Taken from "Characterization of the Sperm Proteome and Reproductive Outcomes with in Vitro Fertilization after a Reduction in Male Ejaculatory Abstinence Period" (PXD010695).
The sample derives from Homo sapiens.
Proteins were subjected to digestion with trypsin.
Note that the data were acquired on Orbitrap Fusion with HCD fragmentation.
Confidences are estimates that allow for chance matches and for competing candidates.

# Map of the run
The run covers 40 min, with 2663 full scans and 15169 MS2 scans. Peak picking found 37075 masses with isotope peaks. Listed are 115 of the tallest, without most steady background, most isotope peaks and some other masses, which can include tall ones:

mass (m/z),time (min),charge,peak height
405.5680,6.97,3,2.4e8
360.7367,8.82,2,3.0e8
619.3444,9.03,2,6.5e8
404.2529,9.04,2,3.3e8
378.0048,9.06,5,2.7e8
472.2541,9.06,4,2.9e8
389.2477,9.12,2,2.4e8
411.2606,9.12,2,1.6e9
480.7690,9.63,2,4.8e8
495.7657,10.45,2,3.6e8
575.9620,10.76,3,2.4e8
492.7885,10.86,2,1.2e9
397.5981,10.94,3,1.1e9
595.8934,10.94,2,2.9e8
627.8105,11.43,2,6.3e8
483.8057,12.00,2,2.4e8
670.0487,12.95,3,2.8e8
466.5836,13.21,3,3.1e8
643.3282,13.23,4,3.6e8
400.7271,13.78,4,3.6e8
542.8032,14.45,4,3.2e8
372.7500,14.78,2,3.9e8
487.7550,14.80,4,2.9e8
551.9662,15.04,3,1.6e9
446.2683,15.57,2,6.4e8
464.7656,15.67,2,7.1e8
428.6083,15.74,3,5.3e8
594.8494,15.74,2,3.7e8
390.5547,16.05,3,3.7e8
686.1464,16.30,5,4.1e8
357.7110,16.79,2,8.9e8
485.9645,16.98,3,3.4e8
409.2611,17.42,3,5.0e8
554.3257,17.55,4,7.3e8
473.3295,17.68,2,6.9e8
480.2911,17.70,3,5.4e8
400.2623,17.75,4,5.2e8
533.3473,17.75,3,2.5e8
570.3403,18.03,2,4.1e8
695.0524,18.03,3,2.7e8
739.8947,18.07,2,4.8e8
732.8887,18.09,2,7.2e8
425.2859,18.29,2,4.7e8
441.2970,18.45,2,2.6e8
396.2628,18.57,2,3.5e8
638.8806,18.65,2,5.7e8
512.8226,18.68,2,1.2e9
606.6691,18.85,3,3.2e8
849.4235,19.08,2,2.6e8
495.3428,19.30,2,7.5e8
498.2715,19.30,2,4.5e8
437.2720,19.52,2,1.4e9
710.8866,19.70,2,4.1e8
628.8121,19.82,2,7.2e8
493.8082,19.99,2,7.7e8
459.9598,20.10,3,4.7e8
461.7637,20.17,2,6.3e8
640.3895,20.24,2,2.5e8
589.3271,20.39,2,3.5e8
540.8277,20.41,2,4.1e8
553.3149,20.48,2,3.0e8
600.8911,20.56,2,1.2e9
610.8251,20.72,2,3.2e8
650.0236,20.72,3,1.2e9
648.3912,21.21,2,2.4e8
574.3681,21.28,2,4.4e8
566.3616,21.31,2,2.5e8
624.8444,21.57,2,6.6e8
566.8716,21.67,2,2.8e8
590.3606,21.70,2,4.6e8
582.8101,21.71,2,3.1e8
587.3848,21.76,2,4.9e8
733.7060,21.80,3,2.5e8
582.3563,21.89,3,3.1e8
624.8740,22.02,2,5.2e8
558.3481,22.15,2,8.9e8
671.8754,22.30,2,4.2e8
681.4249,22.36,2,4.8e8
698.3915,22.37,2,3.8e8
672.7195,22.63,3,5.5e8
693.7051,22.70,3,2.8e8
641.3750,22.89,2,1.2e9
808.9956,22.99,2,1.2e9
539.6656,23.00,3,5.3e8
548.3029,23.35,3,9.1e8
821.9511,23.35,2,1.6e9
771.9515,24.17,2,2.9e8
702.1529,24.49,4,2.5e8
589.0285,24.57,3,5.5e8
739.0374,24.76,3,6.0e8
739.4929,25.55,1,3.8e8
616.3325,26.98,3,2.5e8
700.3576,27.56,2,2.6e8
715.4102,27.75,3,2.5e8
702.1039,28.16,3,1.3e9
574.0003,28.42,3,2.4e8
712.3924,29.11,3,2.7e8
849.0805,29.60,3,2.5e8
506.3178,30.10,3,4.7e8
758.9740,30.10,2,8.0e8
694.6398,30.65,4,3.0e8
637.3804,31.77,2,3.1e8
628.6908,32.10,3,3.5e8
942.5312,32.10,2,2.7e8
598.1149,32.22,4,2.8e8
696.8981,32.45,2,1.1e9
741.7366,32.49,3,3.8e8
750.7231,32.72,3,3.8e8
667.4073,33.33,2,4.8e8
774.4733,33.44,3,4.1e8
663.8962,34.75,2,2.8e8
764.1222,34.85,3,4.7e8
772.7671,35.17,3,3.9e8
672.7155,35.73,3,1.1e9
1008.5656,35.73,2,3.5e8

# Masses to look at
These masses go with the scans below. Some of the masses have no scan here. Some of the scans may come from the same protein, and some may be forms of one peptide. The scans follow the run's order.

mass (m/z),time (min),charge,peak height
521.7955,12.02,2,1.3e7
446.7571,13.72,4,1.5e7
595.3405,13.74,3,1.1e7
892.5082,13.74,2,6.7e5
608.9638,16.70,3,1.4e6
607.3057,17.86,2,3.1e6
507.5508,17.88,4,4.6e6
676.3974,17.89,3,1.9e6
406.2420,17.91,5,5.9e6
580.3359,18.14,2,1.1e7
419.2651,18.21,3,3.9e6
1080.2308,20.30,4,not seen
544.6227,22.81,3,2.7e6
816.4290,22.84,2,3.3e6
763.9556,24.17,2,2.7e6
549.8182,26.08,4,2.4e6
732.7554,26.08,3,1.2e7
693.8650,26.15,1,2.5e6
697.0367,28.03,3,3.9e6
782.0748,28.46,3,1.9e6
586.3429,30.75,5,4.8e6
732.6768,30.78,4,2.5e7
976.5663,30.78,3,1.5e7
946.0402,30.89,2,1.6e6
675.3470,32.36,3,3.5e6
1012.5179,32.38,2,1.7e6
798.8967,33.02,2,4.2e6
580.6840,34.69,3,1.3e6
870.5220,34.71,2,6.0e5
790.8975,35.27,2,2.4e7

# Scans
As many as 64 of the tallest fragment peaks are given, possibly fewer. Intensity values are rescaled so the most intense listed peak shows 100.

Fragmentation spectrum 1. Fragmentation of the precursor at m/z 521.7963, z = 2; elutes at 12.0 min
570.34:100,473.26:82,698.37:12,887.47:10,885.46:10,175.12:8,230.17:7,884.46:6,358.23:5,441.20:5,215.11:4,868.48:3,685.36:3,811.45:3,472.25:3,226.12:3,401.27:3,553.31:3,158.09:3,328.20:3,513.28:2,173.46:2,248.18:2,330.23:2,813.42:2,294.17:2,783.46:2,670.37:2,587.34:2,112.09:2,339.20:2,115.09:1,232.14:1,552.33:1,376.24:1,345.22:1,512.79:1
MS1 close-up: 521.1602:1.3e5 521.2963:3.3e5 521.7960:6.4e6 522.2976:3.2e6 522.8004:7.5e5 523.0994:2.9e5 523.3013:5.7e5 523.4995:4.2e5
Annotated peaks:
  175.12 y1
  232.14 y2
  345.22 y3
  570.34 y5
  685.36 y6
  358.23 b1
  473.26 b2
  698.37 b4
  811.45 b5
  868.48 b6
  158.09 y1-NH3
  215.11 y2-NH3
  328.20 y3-NH3
  553.31 y5-NH3
  330.23 a1
  670.37 a4
  783.46 a5
  512.79 prec-H2O(2+)
  513.28 prec-NH3(2+)
  226.12 internal-PQ
  339.20 internal-PQL
  112.09 Imm-R-NH3
  230.17 cleaved tag
Proposed sequence: (+229.16)-QDPQLGR
Conf.: 0.99

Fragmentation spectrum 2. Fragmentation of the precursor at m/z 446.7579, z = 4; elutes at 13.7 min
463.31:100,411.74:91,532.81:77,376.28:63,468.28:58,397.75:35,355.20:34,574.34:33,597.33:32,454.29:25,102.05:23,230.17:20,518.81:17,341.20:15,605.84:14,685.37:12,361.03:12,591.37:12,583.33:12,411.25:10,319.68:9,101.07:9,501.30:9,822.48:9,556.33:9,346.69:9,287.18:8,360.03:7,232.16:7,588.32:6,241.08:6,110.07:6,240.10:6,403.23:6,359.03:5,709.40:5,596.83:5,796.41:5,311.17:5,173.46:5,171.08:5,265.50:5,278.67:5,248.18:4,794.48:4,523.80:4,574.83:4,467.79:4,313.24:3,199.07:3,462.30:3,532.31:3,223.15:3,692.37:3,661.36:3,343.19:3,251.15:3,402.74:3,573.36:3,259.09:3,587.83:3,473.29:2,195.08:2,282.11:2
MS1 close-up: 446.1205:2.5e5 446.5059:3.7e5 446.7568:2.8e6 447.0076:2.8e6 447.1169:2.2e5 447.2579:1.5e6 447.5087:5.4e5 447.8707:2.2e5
Annotated peaks:
  376.28 y1
  463.31 y2
  232.16 y2(2+)
  591.37 y3
  501.30 b2
  251.15 b2(2+)
  319.68 b3(2+)
  709.40 b4
  355.20 b4(2+)
  822.48 b5
  411.74 b5(2+)
  468.28 b6(2+)
  532.81 b7(2+)
  597.33 b8(2+)
  661.36 b9(2+)
  223.15 y2-H2O(2+)
  573.36 y3-H2O
  574.34 y3-NH3
  287.18 y3-H2O(2+)
  311.17 b3-NH3(2+)
  692.37 b4-NH3
  346.69 b4-NH3(2+)
  402.74 b5-H2O(2+)
  403.23 b5-NH3(2+)
  523.80 b7-H2O(2+)
  588.32 b8-H2O(2+)
  794.48 a5
  241.08 internal-EE-H2O
  259.09 internal-EE
  101.07 Imm-Q
  102.05 Imm-E
  110.07 Imm-H
  230.17 cleaved tag
Proposed sequence: (+229.16)-RDHALLEEQSK(+229.16)
Conf.: 0.99

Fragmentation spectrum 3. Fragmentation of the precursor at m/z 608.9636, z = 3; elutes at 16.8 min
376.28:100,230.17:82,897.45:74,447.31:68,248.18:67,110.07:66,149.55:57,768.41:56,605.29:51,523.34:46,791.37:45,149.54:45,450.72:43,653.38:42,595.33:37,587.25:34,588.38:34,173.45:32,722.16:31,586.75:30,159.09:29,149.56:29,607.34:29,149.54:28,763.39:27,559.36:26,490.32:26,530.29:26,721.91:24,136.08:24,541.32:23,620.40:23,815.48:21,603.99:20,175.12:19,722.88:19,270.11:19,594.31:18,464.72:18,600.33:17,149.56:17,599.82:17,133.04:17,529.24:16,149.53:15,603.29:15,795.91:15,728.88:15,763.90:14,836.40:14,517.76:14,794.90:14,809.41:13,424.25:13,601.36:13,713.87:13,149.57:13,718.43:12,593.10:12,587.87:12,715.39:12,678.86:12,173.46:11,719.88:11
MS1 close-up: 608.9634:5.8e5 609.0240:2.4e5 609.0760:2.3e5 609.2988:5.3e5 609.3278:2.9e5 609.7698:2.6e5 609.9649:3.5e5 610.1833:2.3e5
Annotated peaks:
  376.28 y1
  490.32 y2
  653.38 y3
  768.41 y4
  897.45 y5
  517.76 y6(2+)
  605.29 b3
  791.37 b4
  464.72 b5(2+)
  529.24 b6(2+)
  586.75 b7(2+)
  603.29 prec-NH3(3+)
  110.07 Imm-H
  133.04 Imm-C(cam)
  136.08 Imm-Y
  159.09 Imm-W
  230.17 cleaved tag
  587.25 b7(2+) iso1
Proposed sequence: (+229.16)-NTC(+57.02)WHEDYNK(+229.16)
Conf.: 0.99

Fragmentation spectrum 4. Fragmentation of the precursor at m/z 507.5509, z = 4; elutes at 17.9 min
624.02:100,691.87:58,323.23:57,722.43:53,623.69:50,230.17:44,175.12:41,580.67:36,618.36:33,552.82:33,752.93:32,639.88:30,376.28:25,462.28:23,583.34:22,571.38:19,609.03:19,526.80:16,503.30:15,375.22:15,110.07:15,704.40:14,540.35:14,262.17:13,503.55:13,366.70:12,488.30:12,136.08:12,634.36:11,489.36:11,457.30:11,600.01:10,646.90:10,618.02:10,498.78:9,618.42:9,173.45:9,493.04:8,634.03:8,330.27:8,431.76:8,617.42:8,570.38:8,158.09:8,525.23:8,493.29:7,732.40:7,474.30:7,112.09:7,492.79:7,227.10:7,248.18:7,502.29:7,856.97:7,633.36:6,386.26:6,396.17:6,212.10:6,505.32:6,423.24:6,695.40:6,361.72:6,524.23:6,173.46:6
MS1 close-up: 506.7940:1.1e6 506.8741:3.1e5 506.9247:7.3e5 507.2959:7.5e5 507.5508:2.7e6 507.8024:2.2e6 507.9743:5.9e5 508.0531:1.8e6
Annotated peaks:
  175.12 y1
  323.23 y3(2+)
  462.28 y5(2+)
  526.80 y6(2+)
  583.34 y7(2+)
  639.88 y8(2+)
  704.40 y9(2+)
  752.93 y10(2+)
  502.29 y10(3+)
  262.17 b2(2+)
  375.22 b4(2+)
  431.76 b5(2+)
  488.30 b6(2+)
  552.82 b7(2+)
  634.36 b8(2+)
  691.87 b9(2+)
  580.67 b10(3+)
  618.36 b11(3+)
  158.09 y1-NH3
  695.40 y9-H2O(2+)
  505.32 b2-H2O
  732.40 b4-NH3
  366.70 b4-NH3(2+)
  503.30 prec-NH3(4+)
  227.10 internal-PE
  110.07 Imm-H
  112.09 Imm-R-NH3
  136.08 Imm-Y
  230.17 cleaved tag
  503.55 prec-NH3(4+) iso1
Proposed sequence: (+229.16)-HRPELIEYDK(+229.16)LR
Conf.: 0.99

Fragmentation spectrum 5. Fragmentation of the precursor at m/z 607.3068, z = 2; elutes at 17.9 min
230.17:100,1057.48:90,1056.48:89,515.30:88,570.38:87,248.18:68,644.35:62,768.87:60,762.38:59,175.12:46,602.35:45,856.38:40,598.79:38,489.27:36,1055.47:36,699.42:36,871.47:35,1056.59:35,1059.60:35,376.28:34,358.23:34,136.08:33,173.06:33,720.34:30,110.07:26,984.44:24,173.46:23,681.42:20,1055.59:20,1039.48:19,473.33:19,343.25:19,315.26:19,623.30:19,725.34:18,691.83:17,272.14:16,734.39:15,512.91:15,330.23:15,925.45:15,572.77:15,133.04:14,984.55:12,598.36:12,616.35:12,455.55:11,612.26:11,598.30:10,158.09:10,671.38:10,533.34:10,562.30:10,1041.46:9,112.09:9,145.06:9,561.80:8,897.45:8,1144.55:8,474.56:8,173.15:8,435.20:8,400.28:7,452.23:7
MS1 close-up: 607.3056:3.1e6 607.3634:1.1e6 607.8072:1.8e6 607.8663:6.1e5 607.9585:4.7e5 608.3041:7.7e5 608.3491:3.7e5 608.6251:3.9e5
Annotated peaks:
  175.12 y1
  452.23 y3
  612.26 y4
  725.34 y5
  856.38 y6
  358.23 b1
  489.27 b2
  602.35 b3
  762.38 b4
  925.45 b5
  158.09 y1-NH3
  272.14 y2-NH3
  435.20 y3-NH3
  330.23 a1
  734.39 a4
  897.45 a5
  598.30 prec-H2O(2+)
  598.79 prec-NH3(2+)
  112.09 Imm-R-NH3
  133.04 Imm-C(cam)
  136.08 Imm-Y
  230.17 cleaved tag
Proposed sequence: (+229.16)-QMLC(+57.02)YNR
Conf.: 0.99

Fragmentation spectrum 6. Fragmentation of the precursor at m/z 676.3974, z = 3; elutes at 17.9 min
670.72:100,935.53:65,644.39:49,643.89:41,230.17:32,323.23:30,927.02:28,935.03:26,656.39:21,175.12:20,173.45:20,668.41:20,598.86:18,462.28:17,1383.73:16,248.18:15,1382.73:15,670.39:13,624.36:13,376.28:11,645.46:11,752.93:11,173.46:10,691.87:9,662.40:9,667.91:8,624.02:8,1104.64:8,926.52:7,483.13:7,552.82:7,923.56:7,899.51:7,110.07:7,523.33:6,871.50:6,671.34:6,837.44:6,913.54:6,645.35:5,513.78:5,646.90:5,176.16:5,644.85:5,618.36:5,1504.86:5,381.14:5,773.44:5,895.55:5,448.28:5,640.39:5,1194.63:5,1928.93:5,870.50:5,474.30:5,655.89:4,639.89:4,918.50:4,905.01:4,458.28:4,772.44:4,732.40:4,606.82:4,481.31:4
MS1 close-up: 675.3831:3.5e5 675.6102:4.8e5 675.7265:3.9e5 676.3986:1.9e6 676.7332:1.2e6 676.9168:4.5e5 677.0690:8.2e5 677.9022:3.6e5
Same neutral mass as scan 4, in a different charge state and at about the same time. Shared peaks include that scan's b7(2+), b9(2+), y1, y3(2+), y5(2+), y8(2+) and y10(2+).
Annotated peaks:
  175.12 y1
  645.46 y3
  323.23 y3(2+)
  923.56 y5
  462.28 y5(2+)
  639.89 y8(2+)
  1504.86 y10
  752.93 y10(2+)
  523.33 b2
  1104.64 b7
  552.82 b7(2+)
  1382.73 b9
  691.87 b9(2+)
  870.50 b10(2+)
  732.40 b4-NH3
  670.39 prec-H2O(3+)
  670.72 prec-NH3(3+)
  110.07 Imm-H
  230.17 cleaved tag
  640.39 y8(2+) iso1
  1383.73 b9 iso1
Proposed sequence: (+229.16)-HRPELIEYDK(+229.16)LR
Conf.: 0.99

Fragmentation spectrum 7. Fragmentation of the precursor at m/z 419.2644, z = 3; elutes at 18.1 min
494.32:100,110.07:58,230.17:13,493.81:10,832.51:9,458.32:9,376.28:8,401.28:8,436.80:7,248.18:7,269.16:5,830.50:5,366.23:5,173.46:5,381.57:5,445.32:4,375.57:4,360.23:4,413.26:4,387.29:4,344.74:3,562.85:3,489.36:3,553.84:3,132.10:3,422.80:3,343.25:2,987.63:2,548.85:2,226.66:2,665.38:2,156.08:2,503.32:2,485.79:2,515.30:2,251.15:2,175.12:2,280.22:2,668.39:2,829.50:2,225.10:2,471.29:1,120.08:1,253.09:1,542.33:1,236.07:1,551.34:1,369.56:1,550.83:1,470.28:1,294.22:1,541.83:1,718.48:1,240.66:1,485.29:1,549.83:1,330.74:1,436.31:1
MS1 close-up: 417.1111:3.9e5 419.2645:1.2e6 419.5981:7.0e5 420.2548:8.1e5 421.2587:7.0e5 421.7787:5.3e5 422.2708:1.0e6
Annotated peaks:
  132.10 y1
  269.16 y2
  294.22 b1(2+)
  344.74 b2(2+)
  401.28 b3(2+)
  436.80 b4(2+)
  987.63 b5
  494.32 b5(2+)
  562.85 b6(2+)
  251.15 y2-H2O
  553.84 b6-H2O(2+)
  413.26 prec-H2O(3+)
  225.10 internal-DH-CO
  253.09 internal-DH
  110.07 Imm-H
  230.17 cleaved tag
Proposed sequence: (+229.16)-K(+229.16)TLADHL
Conf.: 0.98

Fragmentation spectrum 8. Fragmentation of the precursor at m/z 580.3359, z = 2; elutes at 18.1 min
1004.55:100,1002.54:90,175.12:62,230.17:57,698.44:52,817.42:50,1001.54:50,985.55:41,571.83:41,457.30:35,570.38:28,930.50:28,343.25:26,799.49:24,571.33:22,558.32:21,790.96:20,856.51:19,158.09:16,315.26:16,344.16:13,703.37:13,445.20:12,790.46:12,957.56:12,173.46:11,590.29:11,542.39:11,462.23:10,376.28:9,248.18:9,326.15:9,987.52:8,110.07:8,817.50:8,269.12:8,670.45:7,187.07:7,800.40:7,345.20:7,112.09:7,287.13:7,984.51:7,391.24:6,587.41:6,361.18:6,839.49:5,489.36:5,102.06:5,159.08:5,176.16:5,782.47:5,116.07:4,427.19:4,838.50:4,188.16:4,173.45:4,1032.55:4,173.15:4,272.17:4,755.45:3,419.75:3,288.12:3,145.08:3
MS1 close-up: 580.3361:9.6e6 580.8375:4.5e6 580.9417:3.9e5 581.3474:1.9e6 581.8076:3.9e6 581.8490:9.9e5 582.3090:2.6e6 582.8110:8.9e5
Annotated peaks:
  175.12 y1
  361.18 y3
  462.23 y4
  590.29 y5
  703.37 y6
  817.42 y7
  343.25 b1
  457.30 b2
  570.38 b3
  698.44 b4
  799.49 b5
  856.51 b6
  985.55 b7
  158.09 y1-NH3
  287.13 y2-NH3
  344.16 y3-NH3
  445.20 y4-NH3
  838.50 b6-H2O
  839.49 b6-NH3
  315.26 a1
  542.39 a3
  670.45 a4
  957.56 a7
  571.33 prec-H2O(2+)
  571.83 prec-NH3(2+)
  159.08 internal-TG
  187.07 internal-GE
  288.12 internal-TGE
  102.06 Imm-E
  112.09 Imm-R-NH3
  230.17 cleaved tag
Proposed sequence: (+229.16)-LNLQTGER
Conf.: 0.99

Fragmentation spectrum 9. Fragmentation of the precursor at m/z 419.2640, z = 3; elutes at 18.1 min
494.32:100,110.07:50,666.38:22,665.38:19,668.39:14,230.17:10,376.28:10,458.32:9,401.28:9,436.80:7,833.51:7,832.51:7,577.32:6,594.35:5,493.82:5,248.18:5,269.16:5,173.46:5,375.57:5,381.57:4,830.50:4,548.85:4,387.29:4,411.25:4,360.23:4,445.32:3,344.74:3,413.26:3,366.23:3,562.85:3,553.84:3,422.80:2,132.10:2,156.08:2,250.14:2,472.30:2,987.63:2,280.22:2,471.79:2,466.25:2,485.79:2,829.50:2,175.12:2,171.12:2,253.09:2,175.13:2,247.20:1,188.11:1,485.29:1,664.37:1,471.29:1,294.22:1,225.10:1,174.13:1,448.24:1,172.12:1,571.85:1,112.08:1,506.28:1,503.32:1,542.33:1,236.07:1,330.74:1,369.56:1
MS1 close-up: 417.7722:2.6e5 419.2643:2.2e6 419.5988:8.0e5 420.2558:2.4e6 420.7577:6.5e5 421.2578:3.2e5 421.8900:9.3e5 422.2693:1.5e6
Same precursor as scan 7 and at about the same time. Recurring here: that scan's b2(2+), b3(2+), b4(2+), b5, b5(2+), b6(2+), y1 and y2.
Annotated peaks:
  132.10 y1
  269.16 y2
  294.22 b1(2+)
  344.74 b2(2+)
  401.28 b3(2+)
  436.80 b4(2+)
  987.63 b5
  494.32 b5(2+)
  562.85 b6(2+)
  553.84 b6-H2O(2+)
  413.26 prec-H2O(3+)
  225.10 internal-DH-CO
  253.09 internal-DH
  110.07 Imm-H
  230.17 cleaved tag
Proposed sequence: (+229.16)-K(+229.16)TLADHL
Conf.: 0.98

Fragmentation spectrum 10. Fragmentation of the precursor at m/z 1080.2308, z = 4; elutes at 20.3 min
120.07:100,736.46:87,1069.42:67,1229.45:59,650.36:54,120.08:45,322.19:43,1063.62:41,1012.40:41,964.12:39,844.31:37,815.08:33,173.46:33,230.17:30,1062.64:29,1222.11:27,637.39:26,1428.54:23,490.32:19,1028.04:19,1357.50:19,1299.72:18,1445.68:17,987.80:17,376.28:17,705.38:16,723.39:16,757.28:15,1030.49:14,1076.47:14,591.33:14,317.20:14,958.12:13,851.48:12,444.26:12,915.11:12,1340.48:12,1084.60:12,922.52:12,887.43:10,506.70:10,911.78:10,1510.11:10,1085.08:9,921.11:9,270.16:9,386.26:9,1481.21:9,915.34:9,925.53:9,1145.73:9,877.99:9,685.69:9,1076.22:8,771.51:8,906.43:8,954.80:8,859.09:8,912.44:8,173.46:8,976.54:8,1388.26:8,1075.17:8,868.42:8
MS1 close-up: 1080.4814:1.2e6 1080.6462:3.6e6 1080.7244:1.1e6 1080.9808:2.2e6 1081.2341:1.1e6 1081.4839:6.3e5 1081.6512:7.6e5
Annotated peaks:
  322.19 y2
  757.28 y5
  844.31 y6
  915.34 y7
  1012.40 y8
  506.70 y8(2+)
  1069.42 y9
  1229.45 y10
  1357.50 y11
  1428.54 y12
  1510.11 y26(2+)
  317.20 b1
  771.51 b3
  386.26 b3(2+)
  1299.72 b8
  650.36 b8(2+)
  877.99 b12(2+)
  1028.04 b15(2+)
  685.69 b15(3+)
  723.39 b16(3+)
  1222.11 b18(2+)
  815.08 b18(3+)
  868.42 b19(3+)
  887.43 b20(3+)
  921.11 b21(3+)
  1445.68 b22(2+)
  964.12 b22(3+)
  1481.21 b23(2+)
  987.80 b23(3+)
  1030.49 b24(3+)
  1340.48 y11-NH3
  230.17 cleaved tag
Proposed sequence: (+229.16)-SPK(+229.16)PVC(+57.02)GN(+0.98)GRLEGNEIC(+57.02)DC(+57.02)GTEAQC(+57.02)GPASC(+57.02)C(+57.02)DFR
Conf.: 0.98

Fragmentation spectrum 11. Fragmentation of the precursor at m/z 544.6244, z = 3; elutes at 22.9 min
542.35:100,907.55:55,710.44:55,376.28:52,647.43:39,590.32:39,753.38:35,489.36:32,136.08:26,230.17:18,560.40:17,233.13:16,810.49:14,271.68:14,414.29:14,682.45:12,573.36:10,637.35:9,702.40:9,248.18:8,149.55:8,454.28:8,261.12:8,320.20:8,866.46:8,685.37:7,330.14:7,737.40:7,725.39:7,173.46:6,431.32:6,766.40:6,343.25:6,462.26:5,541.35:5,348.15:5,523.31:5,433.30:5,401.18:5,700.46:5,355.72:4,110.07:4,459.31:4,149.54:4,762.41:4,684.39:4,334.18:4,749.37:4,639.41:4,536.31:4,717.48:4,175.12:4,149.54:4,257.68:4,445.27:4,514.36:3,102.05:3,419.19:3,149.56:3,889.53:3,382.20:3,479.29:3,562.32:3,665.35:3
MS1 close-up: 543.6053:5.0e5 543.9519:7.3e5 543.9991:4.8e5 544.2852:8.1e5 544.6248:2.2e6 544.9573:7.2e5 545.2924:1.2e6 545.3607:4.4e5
Annotated peaks:
  376.28 y1
  523.31 y2
  637.35 y3
  766.40 y4
  462.26 b2
  590.32 b3
  753.38 b4
  866.46 b5
  459.31 y2-CH4SO
  573.36 y3-CH4SO
  702.40 y4-CH4SO
  749.37 y4-NH3
  562.32 a3
  725.39 a4
  102.05 Imm-E
  136.08 Imm-Y
  230.17 cleaved tag
Proposed sequence: (+229.16)-MTQYLENM(+15.99)K(+229.16)
Conf.: 0.99

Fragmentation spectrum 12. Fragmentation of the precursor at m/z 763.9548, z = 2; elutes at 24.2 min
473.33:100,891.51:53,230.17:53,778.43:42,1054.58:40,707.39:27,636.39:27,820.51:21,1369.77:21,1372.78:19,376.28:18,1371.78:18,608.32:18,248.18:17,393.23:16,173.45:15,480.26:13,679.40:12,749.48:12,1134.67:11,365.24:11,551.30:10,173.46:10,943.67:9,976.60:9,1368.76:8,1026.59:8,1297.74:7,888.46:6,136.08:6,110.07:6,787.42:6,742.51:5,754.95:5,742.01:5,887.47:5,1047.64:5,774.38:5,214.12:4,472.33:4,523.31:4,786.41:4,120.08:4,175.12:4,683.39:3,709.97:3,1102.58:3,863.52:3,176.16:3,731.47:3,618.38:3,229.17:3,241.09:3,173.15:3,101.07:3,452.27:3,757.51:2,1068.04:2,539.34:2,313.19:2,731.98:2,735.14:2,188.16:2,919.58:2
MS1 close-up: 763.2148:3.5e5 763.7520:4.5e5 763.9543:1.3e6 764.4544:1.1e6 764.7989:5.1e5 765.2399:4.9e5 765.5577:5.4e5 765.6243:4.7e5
Annotated peaks:
  376.28 y1
  473.33 y2
  636.39 y3
  749.48 y4
  820.51 y5
  919.58 y6
  976.60 y7
  1047.64 y8
  1134.67 y9
  393.23 b1
  480.26 b2
  551.30 b3
  608.32 b4
  707.39 b5
  778.43 b6
  891.51 b7
  1054.58 b8
  618.38 y3-H2O
  731.47 y4-H2O
  365.24 a1
  452.27 a2
  523.31 a3
  679.40 a5
  863.52 a7
  1026.59 a8
  754.95 prec-H2O(2+)
  136.08 Imm-Y
  230.17 cleaved tag
Proposed sequence: (+229.16)-YSAGVALYPK(+229.16)
Conf.: 0.99

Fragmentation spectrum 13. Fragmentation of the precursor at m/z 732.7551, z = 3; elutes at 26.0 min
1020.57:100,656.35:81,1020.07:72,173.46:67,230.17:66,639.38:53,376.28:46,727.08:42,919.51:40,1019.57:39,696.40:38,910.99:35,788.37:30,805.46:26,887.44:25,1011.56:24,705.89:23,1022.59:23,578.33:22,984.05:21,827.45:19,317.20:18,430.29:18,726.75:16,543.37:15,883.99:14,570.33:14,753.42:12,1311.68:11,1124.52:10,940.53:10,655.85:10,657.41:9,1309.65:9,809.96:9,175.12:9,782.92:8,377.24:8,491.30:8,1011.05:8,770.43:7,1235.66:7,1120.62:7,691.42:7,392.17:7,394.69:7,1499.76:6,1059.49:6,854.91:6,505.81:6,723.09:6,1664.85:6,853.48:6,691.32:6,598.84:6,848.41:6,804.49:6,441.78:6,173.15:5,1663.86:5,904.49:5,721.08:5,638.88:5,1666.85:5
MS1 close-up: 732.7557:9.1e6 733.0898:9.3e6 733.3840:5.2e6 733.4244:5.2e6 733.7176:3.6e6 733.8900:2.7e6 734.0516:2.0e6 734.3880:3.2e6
Annotated peaks:
  376.28 y1
  491.30 y2
  578.33 y3
  691.42 y4
  805.46 y5
  639.38 y7(2+)
  770.43 y9(2+)
  827.45 y10(2+)
  883.99 y11(2+)
  940.53 y12(2+)
  317.20 b1
  430.29 b2
  543.37 b3
  657.41 b4
  804.49 b5
  919.51 b6
  638.88 b7(2+)
  696.40 b8(2+)
  753.42 b9(2+)
  809.96 b10(2+)
  853.48 b11(2+)
  910.99 b12(2+)
  726.75 prec-H2O(3+)
  727.08 prec-NH3(3+)
  230.17 cleaved tag
Proposed sequence: (+229.16)-SLINFDK(+229.16)DNISDK(+229.16)
Conf.: 0.99

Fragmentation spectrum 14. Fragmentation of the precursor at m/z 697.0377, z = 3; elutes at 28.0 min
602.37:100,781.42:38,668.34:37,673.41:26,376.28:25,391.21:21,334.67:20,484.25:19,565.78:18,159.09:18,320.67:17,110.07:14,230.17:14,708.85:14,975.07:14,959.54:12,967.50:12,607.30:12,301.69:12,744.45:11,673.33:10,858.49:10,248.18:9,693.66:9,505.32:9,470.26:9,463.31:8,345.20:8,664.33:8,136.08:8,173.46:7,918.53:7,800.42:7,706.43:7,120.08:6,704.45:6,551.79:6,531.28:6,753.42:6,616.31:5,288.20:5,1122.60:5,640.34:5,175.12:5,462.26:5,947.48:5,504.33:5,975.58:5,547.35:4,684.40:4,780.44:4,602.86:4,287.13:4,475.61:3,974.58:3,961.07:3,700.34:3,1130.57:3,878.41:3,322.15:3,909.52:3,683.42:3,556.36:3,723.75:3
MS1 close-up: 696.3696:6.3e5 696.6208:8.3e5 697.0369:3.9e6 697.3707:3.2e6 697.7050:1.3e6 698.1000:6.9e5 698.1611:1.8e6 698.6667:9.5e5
Annotated peaks:
  376.28 y1
  505.32 y2
  602.37 y3
  301.69 y3(2+)
  673.41 y4
  744.45 y5
  858.49 y6
  959.54 y7
  1122.60 y8
  345.20 b1
  531.28 b2
  668.34 b3
  334.67 b3(2+)
  781.42 b4
  391.21 b4(2+)
  967.50 b5
  484.25 b5(2+)
  1130.57 b6
  565.78 b6(2+)
  616.31 b7(2+)
  673.33 b8(2+)
  708.85 b9(2+)
  607.30 b7-H2O(2+)
  664.33 b8-H2O(2+)
  640.34 a3
  753.42 a4
  287.13 internal-TNA
  110.07 Imm-H
  136.08 Imm-Y
  159.09 Imm-W
  230.17 cleaved tag
Proposed sequence: (+229.16)-DWHLWYTNAAPEK(+229.16)
Conf.: 0.99

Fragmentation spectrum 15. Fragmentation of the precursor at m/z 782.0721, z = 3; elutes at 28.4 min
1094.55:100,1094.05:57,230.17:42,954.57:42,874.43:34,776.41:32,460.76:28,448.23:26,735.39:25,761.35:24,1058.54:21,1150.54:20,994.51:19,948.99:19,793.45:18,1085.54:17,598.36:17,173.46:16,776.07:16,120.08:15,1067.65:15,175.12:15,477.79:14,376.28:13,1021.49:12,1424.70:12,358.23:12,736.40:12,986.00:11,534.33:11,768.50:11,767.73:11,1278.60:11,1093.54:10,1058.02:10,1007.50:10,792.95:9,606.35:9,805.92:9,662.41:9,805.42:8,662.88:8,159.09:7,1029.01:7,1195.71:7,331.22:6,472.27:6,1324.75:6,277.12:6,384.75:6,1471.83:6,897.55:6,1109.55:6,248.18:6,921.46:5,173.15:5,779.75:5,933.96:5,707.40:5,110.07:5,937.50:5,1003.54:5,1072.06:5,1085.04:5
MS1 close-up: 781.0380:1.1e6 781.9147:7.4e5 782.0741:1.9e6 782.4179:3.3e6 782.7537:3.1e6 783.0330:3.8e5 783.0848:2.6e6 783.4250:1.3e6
Annotated peaks:
  175.12 y1
  448.23 y3
  460.76 y5(2+)
  805.42 y11(2+)
  933.96 y13(2+)
  1007.50 y14(2+)
  331.22 b1
  606.35 b3
  735.39 b4
  1109.55 b7
  1424.70 b10
  948.99 b12(2+)
  1029.01 b13(2+)
  1085.54 b14(2+)
  707.40 a4
  776.07 prec-H2O(3+)
  120.08 Imm-F
  159.09 Imm-W
  230.17 cleaved tag
  776.41 prec-H2O(3+) iso1
  805.92 y11(2+) iso1
Proposed sequence: (+229.16)-TFQEWTSSLDK(+229.16)DC(+57.02)IR
Conf.: 0.99

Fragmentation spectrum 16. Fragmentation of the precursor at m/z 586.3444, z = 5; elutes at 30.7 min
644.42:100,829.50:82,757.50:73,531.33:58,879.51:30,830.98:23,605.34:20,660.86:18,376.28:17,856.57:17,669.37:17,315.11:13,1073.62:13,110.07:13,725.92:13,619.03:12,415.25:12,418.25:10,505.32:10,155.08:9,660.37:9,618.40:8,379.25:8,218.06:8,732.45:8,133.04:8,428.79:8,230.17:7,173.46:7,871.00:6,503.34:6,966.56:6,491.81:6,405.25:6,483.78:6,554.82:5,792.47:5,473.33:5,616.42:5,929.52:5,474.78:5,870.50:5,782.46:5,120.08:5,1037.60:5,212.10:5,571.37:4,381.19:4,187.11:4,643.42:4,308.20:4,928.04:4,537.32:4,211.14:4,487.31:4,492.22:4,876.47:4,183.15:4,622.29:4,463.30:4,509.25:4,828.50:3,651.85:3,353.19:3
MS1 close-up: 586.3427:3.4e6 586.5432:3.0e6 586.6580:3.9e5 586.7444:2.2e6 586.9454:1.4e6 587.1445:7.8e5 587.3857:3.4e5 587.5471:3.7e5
Annotated peaks:
  376.28 y1
  505.32 y2
  618.40 y3
  732.45 y4
  829.50 y5
  415.25 y5(2+)
  966.56 y6
  483.78 y6(2+)
  1037.60 y7
  554.82 y8(2+)
  605.34 y9(2+)
  669.37 y10(2+)
  725.92 y11(2+)
  782.46 y12(2+)
  830.98 y13(2+)
  879.51 y14(2+)
  928.04 y15(2+)
  619.03 y15(3+)
  418.25 b2
  531.33 b3
  644.42 b4
  757.50 b5
  856.57 b6
  1073.62 b8
  487.31 y2-H2O
  474.78 y6-H2O(2+)
  660.37 y10-H2O(2+)
  660.86 y10-NH3(2+)
  870.50 y14-H2O(2+)
  871.00 y14-NH3(2+)
  503.34 a3
  616.42 a4
  155.08 internal-GP
  183.15 internal-PL-CO
  211.14 internal-PL
  212.10 internal-PN
  218.06 internal-C(+57.02)G
  308.20 internal-PPL
  315.11 internal-C(+57.02)GP
  381.19 internal-TAAH
  405.25 internal-PPPL
  110.07 Imm-H
  133.04 Imm-C(cam)
  230.17 cleaved tag
Proposed sequence: (+229.16)-STLILVC(+57.02)GPPPLIQTAAHPNLEK(+229.16)
Conf.: 0.99

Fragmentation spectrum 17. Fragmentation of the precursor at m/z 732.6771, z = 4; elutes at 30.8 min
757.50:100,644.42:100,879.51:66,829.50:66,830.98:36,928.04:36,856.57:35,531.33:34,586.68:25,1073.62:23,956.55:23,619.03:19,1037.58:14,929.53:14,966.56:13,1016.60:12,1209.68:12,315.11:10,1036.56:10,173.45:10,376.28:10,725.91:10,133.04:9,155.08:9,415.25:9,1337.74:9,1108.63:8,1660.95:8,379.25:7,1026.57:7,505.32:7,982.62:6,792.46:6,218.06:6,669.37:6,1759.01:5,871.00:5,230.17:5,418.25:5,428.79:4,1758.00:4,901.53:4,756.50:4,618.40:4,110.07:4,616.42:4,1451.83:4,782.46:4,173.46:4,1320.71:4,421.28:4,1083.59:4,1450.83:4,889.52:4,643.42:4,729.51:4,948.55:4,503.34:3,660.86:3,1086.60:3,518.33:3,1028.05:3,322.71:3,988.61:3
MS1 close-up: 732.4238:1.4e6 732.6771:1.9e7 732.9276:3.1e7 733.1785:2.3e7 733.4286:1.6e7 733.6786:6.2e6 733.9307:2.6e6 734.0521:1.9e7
Same neutral mass as scan 16, at another charge and at about the same time. The peaks in common include that scan's y6, y10(2+), y11(2+), y12(2+), y13(2+), y14(2+), y15(2+) and y15(3+).
Annotated peaks:
  376.28 y1
  505.32 y2
  618.40 y3
  829.50 y5
  415.25 y5(2+)
  966.56 y6
  1108.63 y8
  1209.68 y9
  1337.74 y10
  669.37 y10(2+)
  1450.83 y11
  725.91 y11(2+)
  782.46 y12(2+)
  1660.95 y13
  830.98 y13(2+)
  1758.00 y14
  879.51 y14(2+)
  586.68 y14(3+)
  928.04 y15(2+)
  619.03 y15(3+)
  956.55 y16(2+)
  1036.56 y17(2+)
  418.25 b2
  531.33 b3
  644.42 b4
  757.50 b5
  856.57 b6
  1016.60 b7
  1073.62 b8
  948.55 y6-H2O
  1320.71 y10-NH3
  660.86 y10-NH3(2+)
  871.00 y14-NH3(2+)
  1028.05 y17-NH3(2+)
  503.34 a3
  616.42 a4
  729.51 a5
  988.61 a7
  155.08 internal-GP
  218.06 internal-C(+57.02)G
  315.11 internal-C(+57.02)GP
  421.28 internal-PPLI
  518.33 internal-PPPLI
  110.07 Imm-H
  133.04 Imm-C(cam)
  230.17 cleaved tag
  1451.83 y11 iso1
  1759.01 y14 iso1
Proposed sequence: (+229.16)-STLILVC(+57.02)GPPPLIQTAAHPNLEK(+229.16)
Conf.: 0.99

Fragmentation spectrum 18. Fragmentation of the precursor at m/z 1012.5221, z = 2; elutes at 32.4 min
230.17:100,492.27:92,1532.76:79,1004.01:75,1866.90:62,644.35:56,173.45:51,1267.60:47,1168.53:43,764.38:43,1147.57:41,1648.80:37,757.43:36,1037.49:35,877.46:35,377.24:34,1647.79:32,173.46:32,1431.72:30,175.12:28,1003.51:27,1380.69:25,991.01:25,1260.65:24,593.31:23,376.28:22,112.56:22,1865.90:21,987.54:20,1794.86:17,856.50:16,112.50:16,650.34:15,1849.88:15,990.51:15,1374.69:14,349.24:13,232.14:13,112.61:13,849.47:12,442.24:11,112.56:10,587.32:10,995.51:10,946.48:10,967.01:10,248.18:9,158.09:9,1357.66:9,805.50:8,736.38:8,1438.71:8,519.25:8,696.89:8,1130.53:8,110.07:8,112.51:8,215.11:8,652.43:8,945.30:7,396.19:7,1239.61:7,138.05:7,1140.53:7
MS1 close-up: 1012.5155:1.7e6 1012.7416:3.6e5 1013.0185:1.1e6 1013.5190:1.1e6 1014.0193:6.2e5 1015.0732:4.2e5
Annotated peaks:
  175.12 y1
  232.14 y2
  587.32 y6
  644.35 y7
  757.43 y8
  856.50 y9
  987.54 y10
  1147.57 y11
  1260.65 y12
  1374.69 y13
  1431.72 y14
  1532.76 y15
  1647.79 y16
  377.24 b1
  492.27 b2
  593.31 b3
  650.34 b4
  764.38 b5
  877.46 b6
  1037.49 b7
  1168.53 b8
  1267.60 b9
  1380.69 b10
  158.09 y1-NH3
  215.11 y2-NH3
  442.24 y4-NH3
  1357.66 y13-NH3
  349.24 a1
  736.38 a5
  849.47 a6
  1140.53 a8
  1239.61 a9
  1003.51 prec-H2O(2+)
  1004.01 prec-NH3(2+)
  230.17 cleaved tag
  1648.80 y16 iso1
Proposed sequence: (+229.16)-FDTGNLC(+57.02)MVIGGANLGR
Conf.: 0.99

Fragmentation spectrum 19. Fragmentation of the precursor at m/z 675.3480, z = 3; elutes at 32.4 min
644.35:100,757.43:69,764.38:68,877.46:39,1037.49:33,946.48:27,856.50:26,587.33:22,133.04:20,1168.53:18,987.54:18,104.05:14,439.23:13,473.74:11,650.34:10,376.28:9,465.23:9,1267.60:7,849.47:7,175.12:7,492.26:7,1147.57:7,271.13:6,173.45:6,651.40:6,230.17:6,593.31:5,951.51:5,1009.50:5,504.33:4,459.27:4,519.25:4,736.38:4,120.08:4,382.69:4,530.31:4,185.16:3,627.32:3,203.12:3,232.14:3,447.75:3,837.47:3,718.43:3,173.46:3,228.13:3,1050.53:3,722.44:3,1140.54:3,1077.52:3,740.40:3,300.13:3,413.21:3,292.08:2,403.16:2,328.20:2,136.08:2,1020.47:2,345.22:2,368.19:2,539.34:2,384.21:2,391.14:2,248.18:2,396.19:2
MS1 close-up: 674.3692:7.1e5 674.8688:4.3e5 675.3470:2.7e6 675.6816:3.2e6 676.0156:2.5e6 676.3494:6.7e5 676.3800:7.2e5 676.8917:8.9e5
Same neutral mass as scan 18, in a different charge state and at about the same time. Recurring here: that scan's y1, y2, y6, y7, y8, y9, y10 and y11.
Annotated peaks:
  175.12 y1
  232.14 y2
  345.22 y3
  459.27 y4
  530.31 y5
  587.33 y6
  644.35 y7
  757.43 y8
  856.50 y9
  987.54 y10
  1147.57 y11
  492.26 b2
  593.31 b3
  650.34 b4
  764.38 b5
  877.46 b6
  1037.49 b7
  1168.53 b8
  1267.60 b9
  328.20 y3-NH3
  627.32 y7-NH3
  740.40 y8-NH3
  1020.47 b7-NH3
  736.38 a5
  849.47 a6
  1009.50 a7
  1140.54 a8
  228.13 internal-NL
  292.08 internal-C(+57.02)M
  300.13 internal-GGAN
  391.14 internal-C(+57.02)MV
  104.05 Imm-M
  120.08 Imm-F
  133.04 Imm-C(cam)
  230.17 cleaved tag
Proposed sequence: (+229.16)-FDTGNLC(+57.02)MVIGGANLGR
Conf.: 0.99

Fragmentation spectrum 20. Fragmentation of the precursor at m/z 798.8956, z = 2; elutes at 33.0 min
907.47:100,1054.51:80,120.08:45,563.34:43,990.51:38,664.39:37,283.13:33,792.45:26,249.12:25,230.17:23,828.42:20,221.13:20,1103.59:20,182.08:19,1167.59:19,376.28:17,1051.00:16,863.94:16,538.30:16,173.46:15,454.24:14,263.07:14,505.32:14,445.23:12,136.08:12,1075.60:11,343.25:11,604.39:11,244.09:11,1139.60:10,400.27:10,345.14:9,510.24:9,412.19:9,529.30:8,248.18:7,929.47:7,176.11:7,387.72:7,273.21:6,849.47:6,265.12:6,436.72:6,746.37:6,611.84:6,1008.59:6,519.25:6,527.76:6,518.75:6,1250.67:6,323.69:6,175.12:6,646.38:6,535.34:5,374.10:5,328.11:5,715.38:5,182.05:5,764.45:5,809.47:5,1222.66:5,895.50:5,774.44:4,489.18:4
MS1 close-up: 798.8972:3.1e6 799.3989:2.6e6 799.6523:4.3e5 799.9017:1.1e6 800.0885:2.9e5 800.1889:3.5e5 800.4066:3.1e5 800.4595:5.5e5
Annotated peaks:
  182.08 y1
  283.13 y2
  343.25 b1
  400.27 b2
  563.34 b3
  664.39 b4
  792.45 b5
  907.47 b6
  1054.51 b7
  1167.59 b8
  265.12 y2-H2O
  412.19 y3-H2O
  646.38 b4-H2O
  774.44 b5-H2O
  990.51 b7-CH4SO
  1103.59 b8-CH4SO
  1250.67 b9-CH4SO
  535.34 a3
  764.45 a5
  1139.60 a8
  221.13 internal-FT-CO
  244.09 internal-QD
  249.12 internal-FT
  263.07 internal-DM(+15.99)
  345.14 internal-TQD
  120.08 Imm-F
  136.08 Imm-Y
  230.17 cleaved tag
Proposed sequence: (+229.16)-LGYTQDM(+15.99)IFTY
Conf.: 0.99

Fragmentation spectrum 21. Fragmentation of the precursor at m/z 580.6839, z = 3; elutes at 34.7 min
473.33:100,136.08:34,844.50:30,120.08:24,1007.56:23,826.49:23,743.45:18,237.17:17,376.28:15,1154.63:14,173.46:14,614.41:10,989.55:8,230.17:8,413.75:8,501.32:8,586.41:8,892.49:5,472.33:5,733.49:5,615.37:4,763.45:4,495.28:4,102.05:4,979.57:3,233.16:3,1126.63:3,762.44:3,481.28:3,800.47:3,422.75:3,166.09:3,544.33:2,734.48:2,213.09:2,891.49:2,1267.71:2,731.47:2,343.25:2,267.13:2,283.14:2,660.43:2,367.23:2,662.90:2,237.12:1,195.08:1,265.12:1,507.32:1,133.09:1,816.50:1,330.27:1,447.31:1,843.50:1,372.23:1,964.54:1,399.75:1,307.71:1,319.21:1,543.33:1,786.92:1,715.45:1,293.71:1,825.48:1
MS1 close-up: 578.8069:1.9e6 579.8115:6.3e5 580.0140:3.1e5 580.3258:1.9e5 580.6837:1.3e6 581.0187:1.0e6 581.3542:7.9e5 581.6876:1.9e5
Annotated peaks:
  376.28 y1
  473.33 y2
  237.17 y2(2+)
  586.41 y3
  293.71 y3(2+)
  1126.63 y7
  343.25 b1
  501.32 b3
  614.41 b4
  743.45 b5
  844.50 b6
  1007.56 b7
  1154.63 b8
  1267.71 b9
  826.49 b6-H2O
  989.55 b7-H2O
  715.45 a5
  816.50 a6
  979.57 a7
  237.12 internal-TY-CO
  265.12 internal-TY
  102.05 Imm-E
  120.08 Imm-F
  136.08 Imm-Y
  230.17 cleaved tag
Proposed sequence: (+229.16)-LSALETYFIPK(+229.16)
Conf.: 0.99

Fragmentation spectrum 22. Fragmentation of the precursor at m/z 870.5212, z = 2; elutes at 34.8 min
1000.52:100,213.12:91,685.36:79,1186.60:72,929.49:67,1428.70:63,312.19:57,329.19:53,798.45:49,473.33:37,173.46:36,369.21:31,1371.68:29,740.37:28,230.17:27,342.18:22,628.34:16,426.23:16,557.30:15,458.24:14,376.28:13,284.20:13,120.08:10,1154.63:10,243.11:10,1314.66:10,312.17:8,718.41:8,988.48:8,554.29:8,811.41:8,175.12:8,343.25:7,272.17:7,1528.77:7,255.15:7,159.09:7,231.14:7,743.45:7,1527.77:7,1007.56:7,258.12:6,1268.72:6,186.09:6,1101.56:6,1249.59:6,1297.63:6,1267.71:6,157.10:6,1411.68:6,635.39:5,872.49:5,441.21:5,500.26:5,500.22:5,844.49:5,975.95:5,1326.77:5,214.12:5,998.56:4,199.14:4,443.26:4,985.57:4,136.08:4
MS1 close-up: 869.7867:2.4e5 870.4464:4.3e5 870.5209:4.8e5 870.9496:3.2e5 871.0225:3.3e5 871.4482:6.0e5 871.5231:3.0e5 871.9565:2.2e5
The same neutral mass as scan 21, at another charge and at about the same time. Shared peaks include that scan's b1, b5, b6, b7, b8, b9, y1 and y2.
Annotated peaks:
  376.28 y1
  473.33 y2
  343.25 b1
  743.45 b5
  844.49 b6
  1007.56 b7
  1154.63 b8
  1267.71 b9
  120.08 Imm-F
  136.08 Imm-Y
  230.17 cleaved tag
  1268.72 b9 iso1
Proposed sequence: (+229.16)-LSALETYFIPK(+229.16)
Conf.: 0.90

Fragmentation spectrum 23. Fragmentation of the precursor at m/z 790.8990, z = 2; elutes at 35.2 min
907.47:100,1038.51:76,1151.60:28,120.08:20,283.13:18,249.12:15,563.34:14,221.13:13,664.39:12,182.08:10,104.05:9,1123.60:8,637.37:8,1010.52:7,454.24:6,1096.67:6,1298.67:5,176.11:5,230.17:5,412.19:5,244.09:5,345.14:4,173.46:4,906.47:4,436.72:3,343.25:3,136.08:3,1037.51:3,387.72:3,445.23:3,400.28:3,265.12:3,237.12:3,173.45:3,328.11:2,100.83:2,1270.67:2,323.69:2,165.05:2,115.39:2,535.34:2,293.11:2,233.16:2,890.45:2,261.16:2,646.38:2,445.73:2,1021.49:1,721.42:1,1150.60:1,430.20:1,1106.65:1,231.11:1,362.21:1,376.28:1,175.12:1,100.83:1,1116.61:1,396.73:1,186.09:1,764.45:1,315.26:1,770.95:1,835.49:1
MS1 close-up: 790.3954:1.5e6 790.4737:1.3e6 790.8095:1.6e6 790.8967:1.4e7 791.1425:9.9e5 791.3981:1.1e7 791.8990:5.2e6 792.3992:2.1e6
Against scan 20, this peptide measures about 15.99 Da lighter. Recurring here: scan 20's b1, b2, b3, b4, b6, y1 and y2. Moved by the same mass: scan 20's b7 to 1038.51, b8 to 1151.60.
Annotated peaks:
  182.08 y1
  283.13 y2
  430.20 y3
  343.25 b1
  400.28 b2
  563.34 b3
  664.39 b4
  907.47 b6
  1038.51 b7
  1151.60 b8
  1298.67 b9
  265.12 y2-H2O
  412.19 y3-H2O
  646.38 b4-H2O
  890.45 b6-NH3
  1021.49 b7-NH3
  315.26 a1
  535.34 a3
  1010.52 a7
  1123.60 a8
  1270.67 a9
  221.13 internal-FT-CO
  231.11 internal-FT-H2O
  233.16 internal-IF-CO
  244.09 internal-QD
  249.12 internal-FT
  261.16 internal-IF
  345.14 internal-TQD
  362.21 internal-IFT
  104.05 Imm-M
  120.08 Imm-F
  136.08 Imm-Y
  230.17 cleaved tag
Proposed sequence: (+229.16)-LGYTQDMIFTY
Conf.: 0.99

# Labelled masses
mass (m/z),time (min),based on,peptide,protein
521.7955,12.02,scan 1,(+229.16)-QDPQLGR,SIL1
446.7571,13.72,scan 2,(+229.16)-RDHALLEEQSK(+229.16),ACTN4
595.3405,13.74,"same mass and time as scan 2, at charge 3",(+229.16)-RDHALLEEQSK(+229.16),ACTN4
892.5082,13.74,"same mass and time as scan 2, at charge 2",(+229.16)-RDHALLEEQSK(+229.16),ACTN4
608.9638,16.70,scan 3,(+229.16)-NTC(+57.02)WHEDYNK(+229.16),DNAH2
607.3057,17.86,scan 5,(+229.16)-QMLC(+57.02)YNR,PMPCB
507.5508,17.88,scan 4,(+229.16)-HRPELIEYDK(+229.16)LR,ACTN4
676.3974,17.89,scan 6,(+229.16)-HRPELIEYDK(+229.16)LR,ACTN4
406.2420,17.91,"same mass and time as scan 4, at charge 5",(+229.16)-HRPELIEYDK(+229.16)LR,ACTN4
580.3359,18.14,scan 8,(+229.16)-LNLQTGER,SIL1
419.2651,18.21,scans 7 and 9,(+229.16)-K(+229.16)TLADHL,CYB5R2
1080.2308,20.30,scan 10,(+229.16)-SPK(+229.16)PVC(+57.02)GN(+0.98)GRLEGNEIC(+57.02)DC(+57.02)GTEAQC(+57.02)GPASC(+57.02)C(+57.02)DFR,ADAM32
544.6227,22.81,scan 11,(+229.16)-MTQYLENM(+15.99)K(+229.16),CYB5R2
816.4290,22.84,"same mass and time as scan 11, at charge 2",(+229.16)-MTQYLENM(+15.99)K(+229.16),CYB5R2
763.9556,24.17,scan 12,(+229.16)-YSAGVALYPK(+229.16),ADAM32
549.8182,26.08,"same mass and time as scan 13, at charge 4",(+229.16)-SLINFDK(+229.16)DNISDK(+229.16),DNAH2
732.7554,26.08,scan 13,(+229.16)-SLINFDK(+229.16)DNISDK(+229.16),DNAH2
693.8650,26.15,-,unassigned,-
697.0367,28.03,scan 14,(+229.16)-DWHLWYTNAAPEK(+229.16),DNAH2
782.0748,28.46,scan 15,(+229.16)-TFQEWTSSLDK(+229.16)DC(+57.02)IR,DNAH2
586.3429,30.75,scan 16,(+229.16)-STLILVC(+57.02)GPPPLIQTAAHPNLEK(+229.16),CYB5R2
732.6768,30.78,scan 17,(+229.16)-STLILVC(+57.02)GPPPLIQTAAHPNLEK(+229.16),CYB5R2
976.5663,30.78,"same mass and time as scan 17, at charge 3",(+229.16)-STLILVC(+57.02)GPPPLIQTAAHPNLEK(+229.16),CYB5R2
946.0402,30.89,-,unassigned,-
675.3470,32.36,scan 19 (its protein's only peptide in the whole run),(+229.16)-FDTGNLC(+57.02)MVIGGANLGR,RPS4Y1 (rests on one peptide)
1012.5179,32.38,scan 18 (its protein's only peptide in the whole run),(+229.16)-FDTGNLC(+57.02)MVIGGANLGR,RPS4Y1 (rests on one peptide)
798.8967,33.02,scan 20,(+229.16)-LGYTQDM(+15.99)IFTY,CYB5R2
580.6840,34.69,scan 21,(+229.16)-LSALETYFIPK(+229.16),DNAH2
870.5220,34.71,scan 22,(+229.16)-LSALETYFIPK(+229.16),DNAH2
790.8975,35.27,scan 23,(+229.16)-LGYTQDMIFTY,CYB5R2

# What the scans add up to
- Scans 1 and 8: 2 peptides of Nucleotide exchange factor SIL1 (SIL1, Q9H173). These scans cover residues 93-100 and 414-420 of its 461 residues.
- Scans 2, 4 and 6: 2 peptides of Alpha-actinin-4 (ACTN4, O43707). These scans cover residues 205-216 and 633-643 of its 911 residues.
- Scans 3, 13, 14, 15, 21 and 22: 5 peptides of Dynein axonemal heavy chain 2 (DNAH2, Q9P225). These scans cover residues 450-459, 598-612, 3155-3167, 3760-3772 and 4078-4088 of its 4427 residues.
- Scans 7, 9, 11, 16, 17, 20 and 23: 4 peptides of NADH-cytochrome b5 reductase 2 (CYB5R2, Q6BCY4). These scans cover residues 102-110, 144-150 and 243-276 of its 276 residues.
- Scans 10 and 12: 2 peptides of Disintegrin and metalloproteinase domain-containing protein 32 (ADAM32, Q8TC27). These scans cover residues 299-308 and 389-422 of its 787 residues.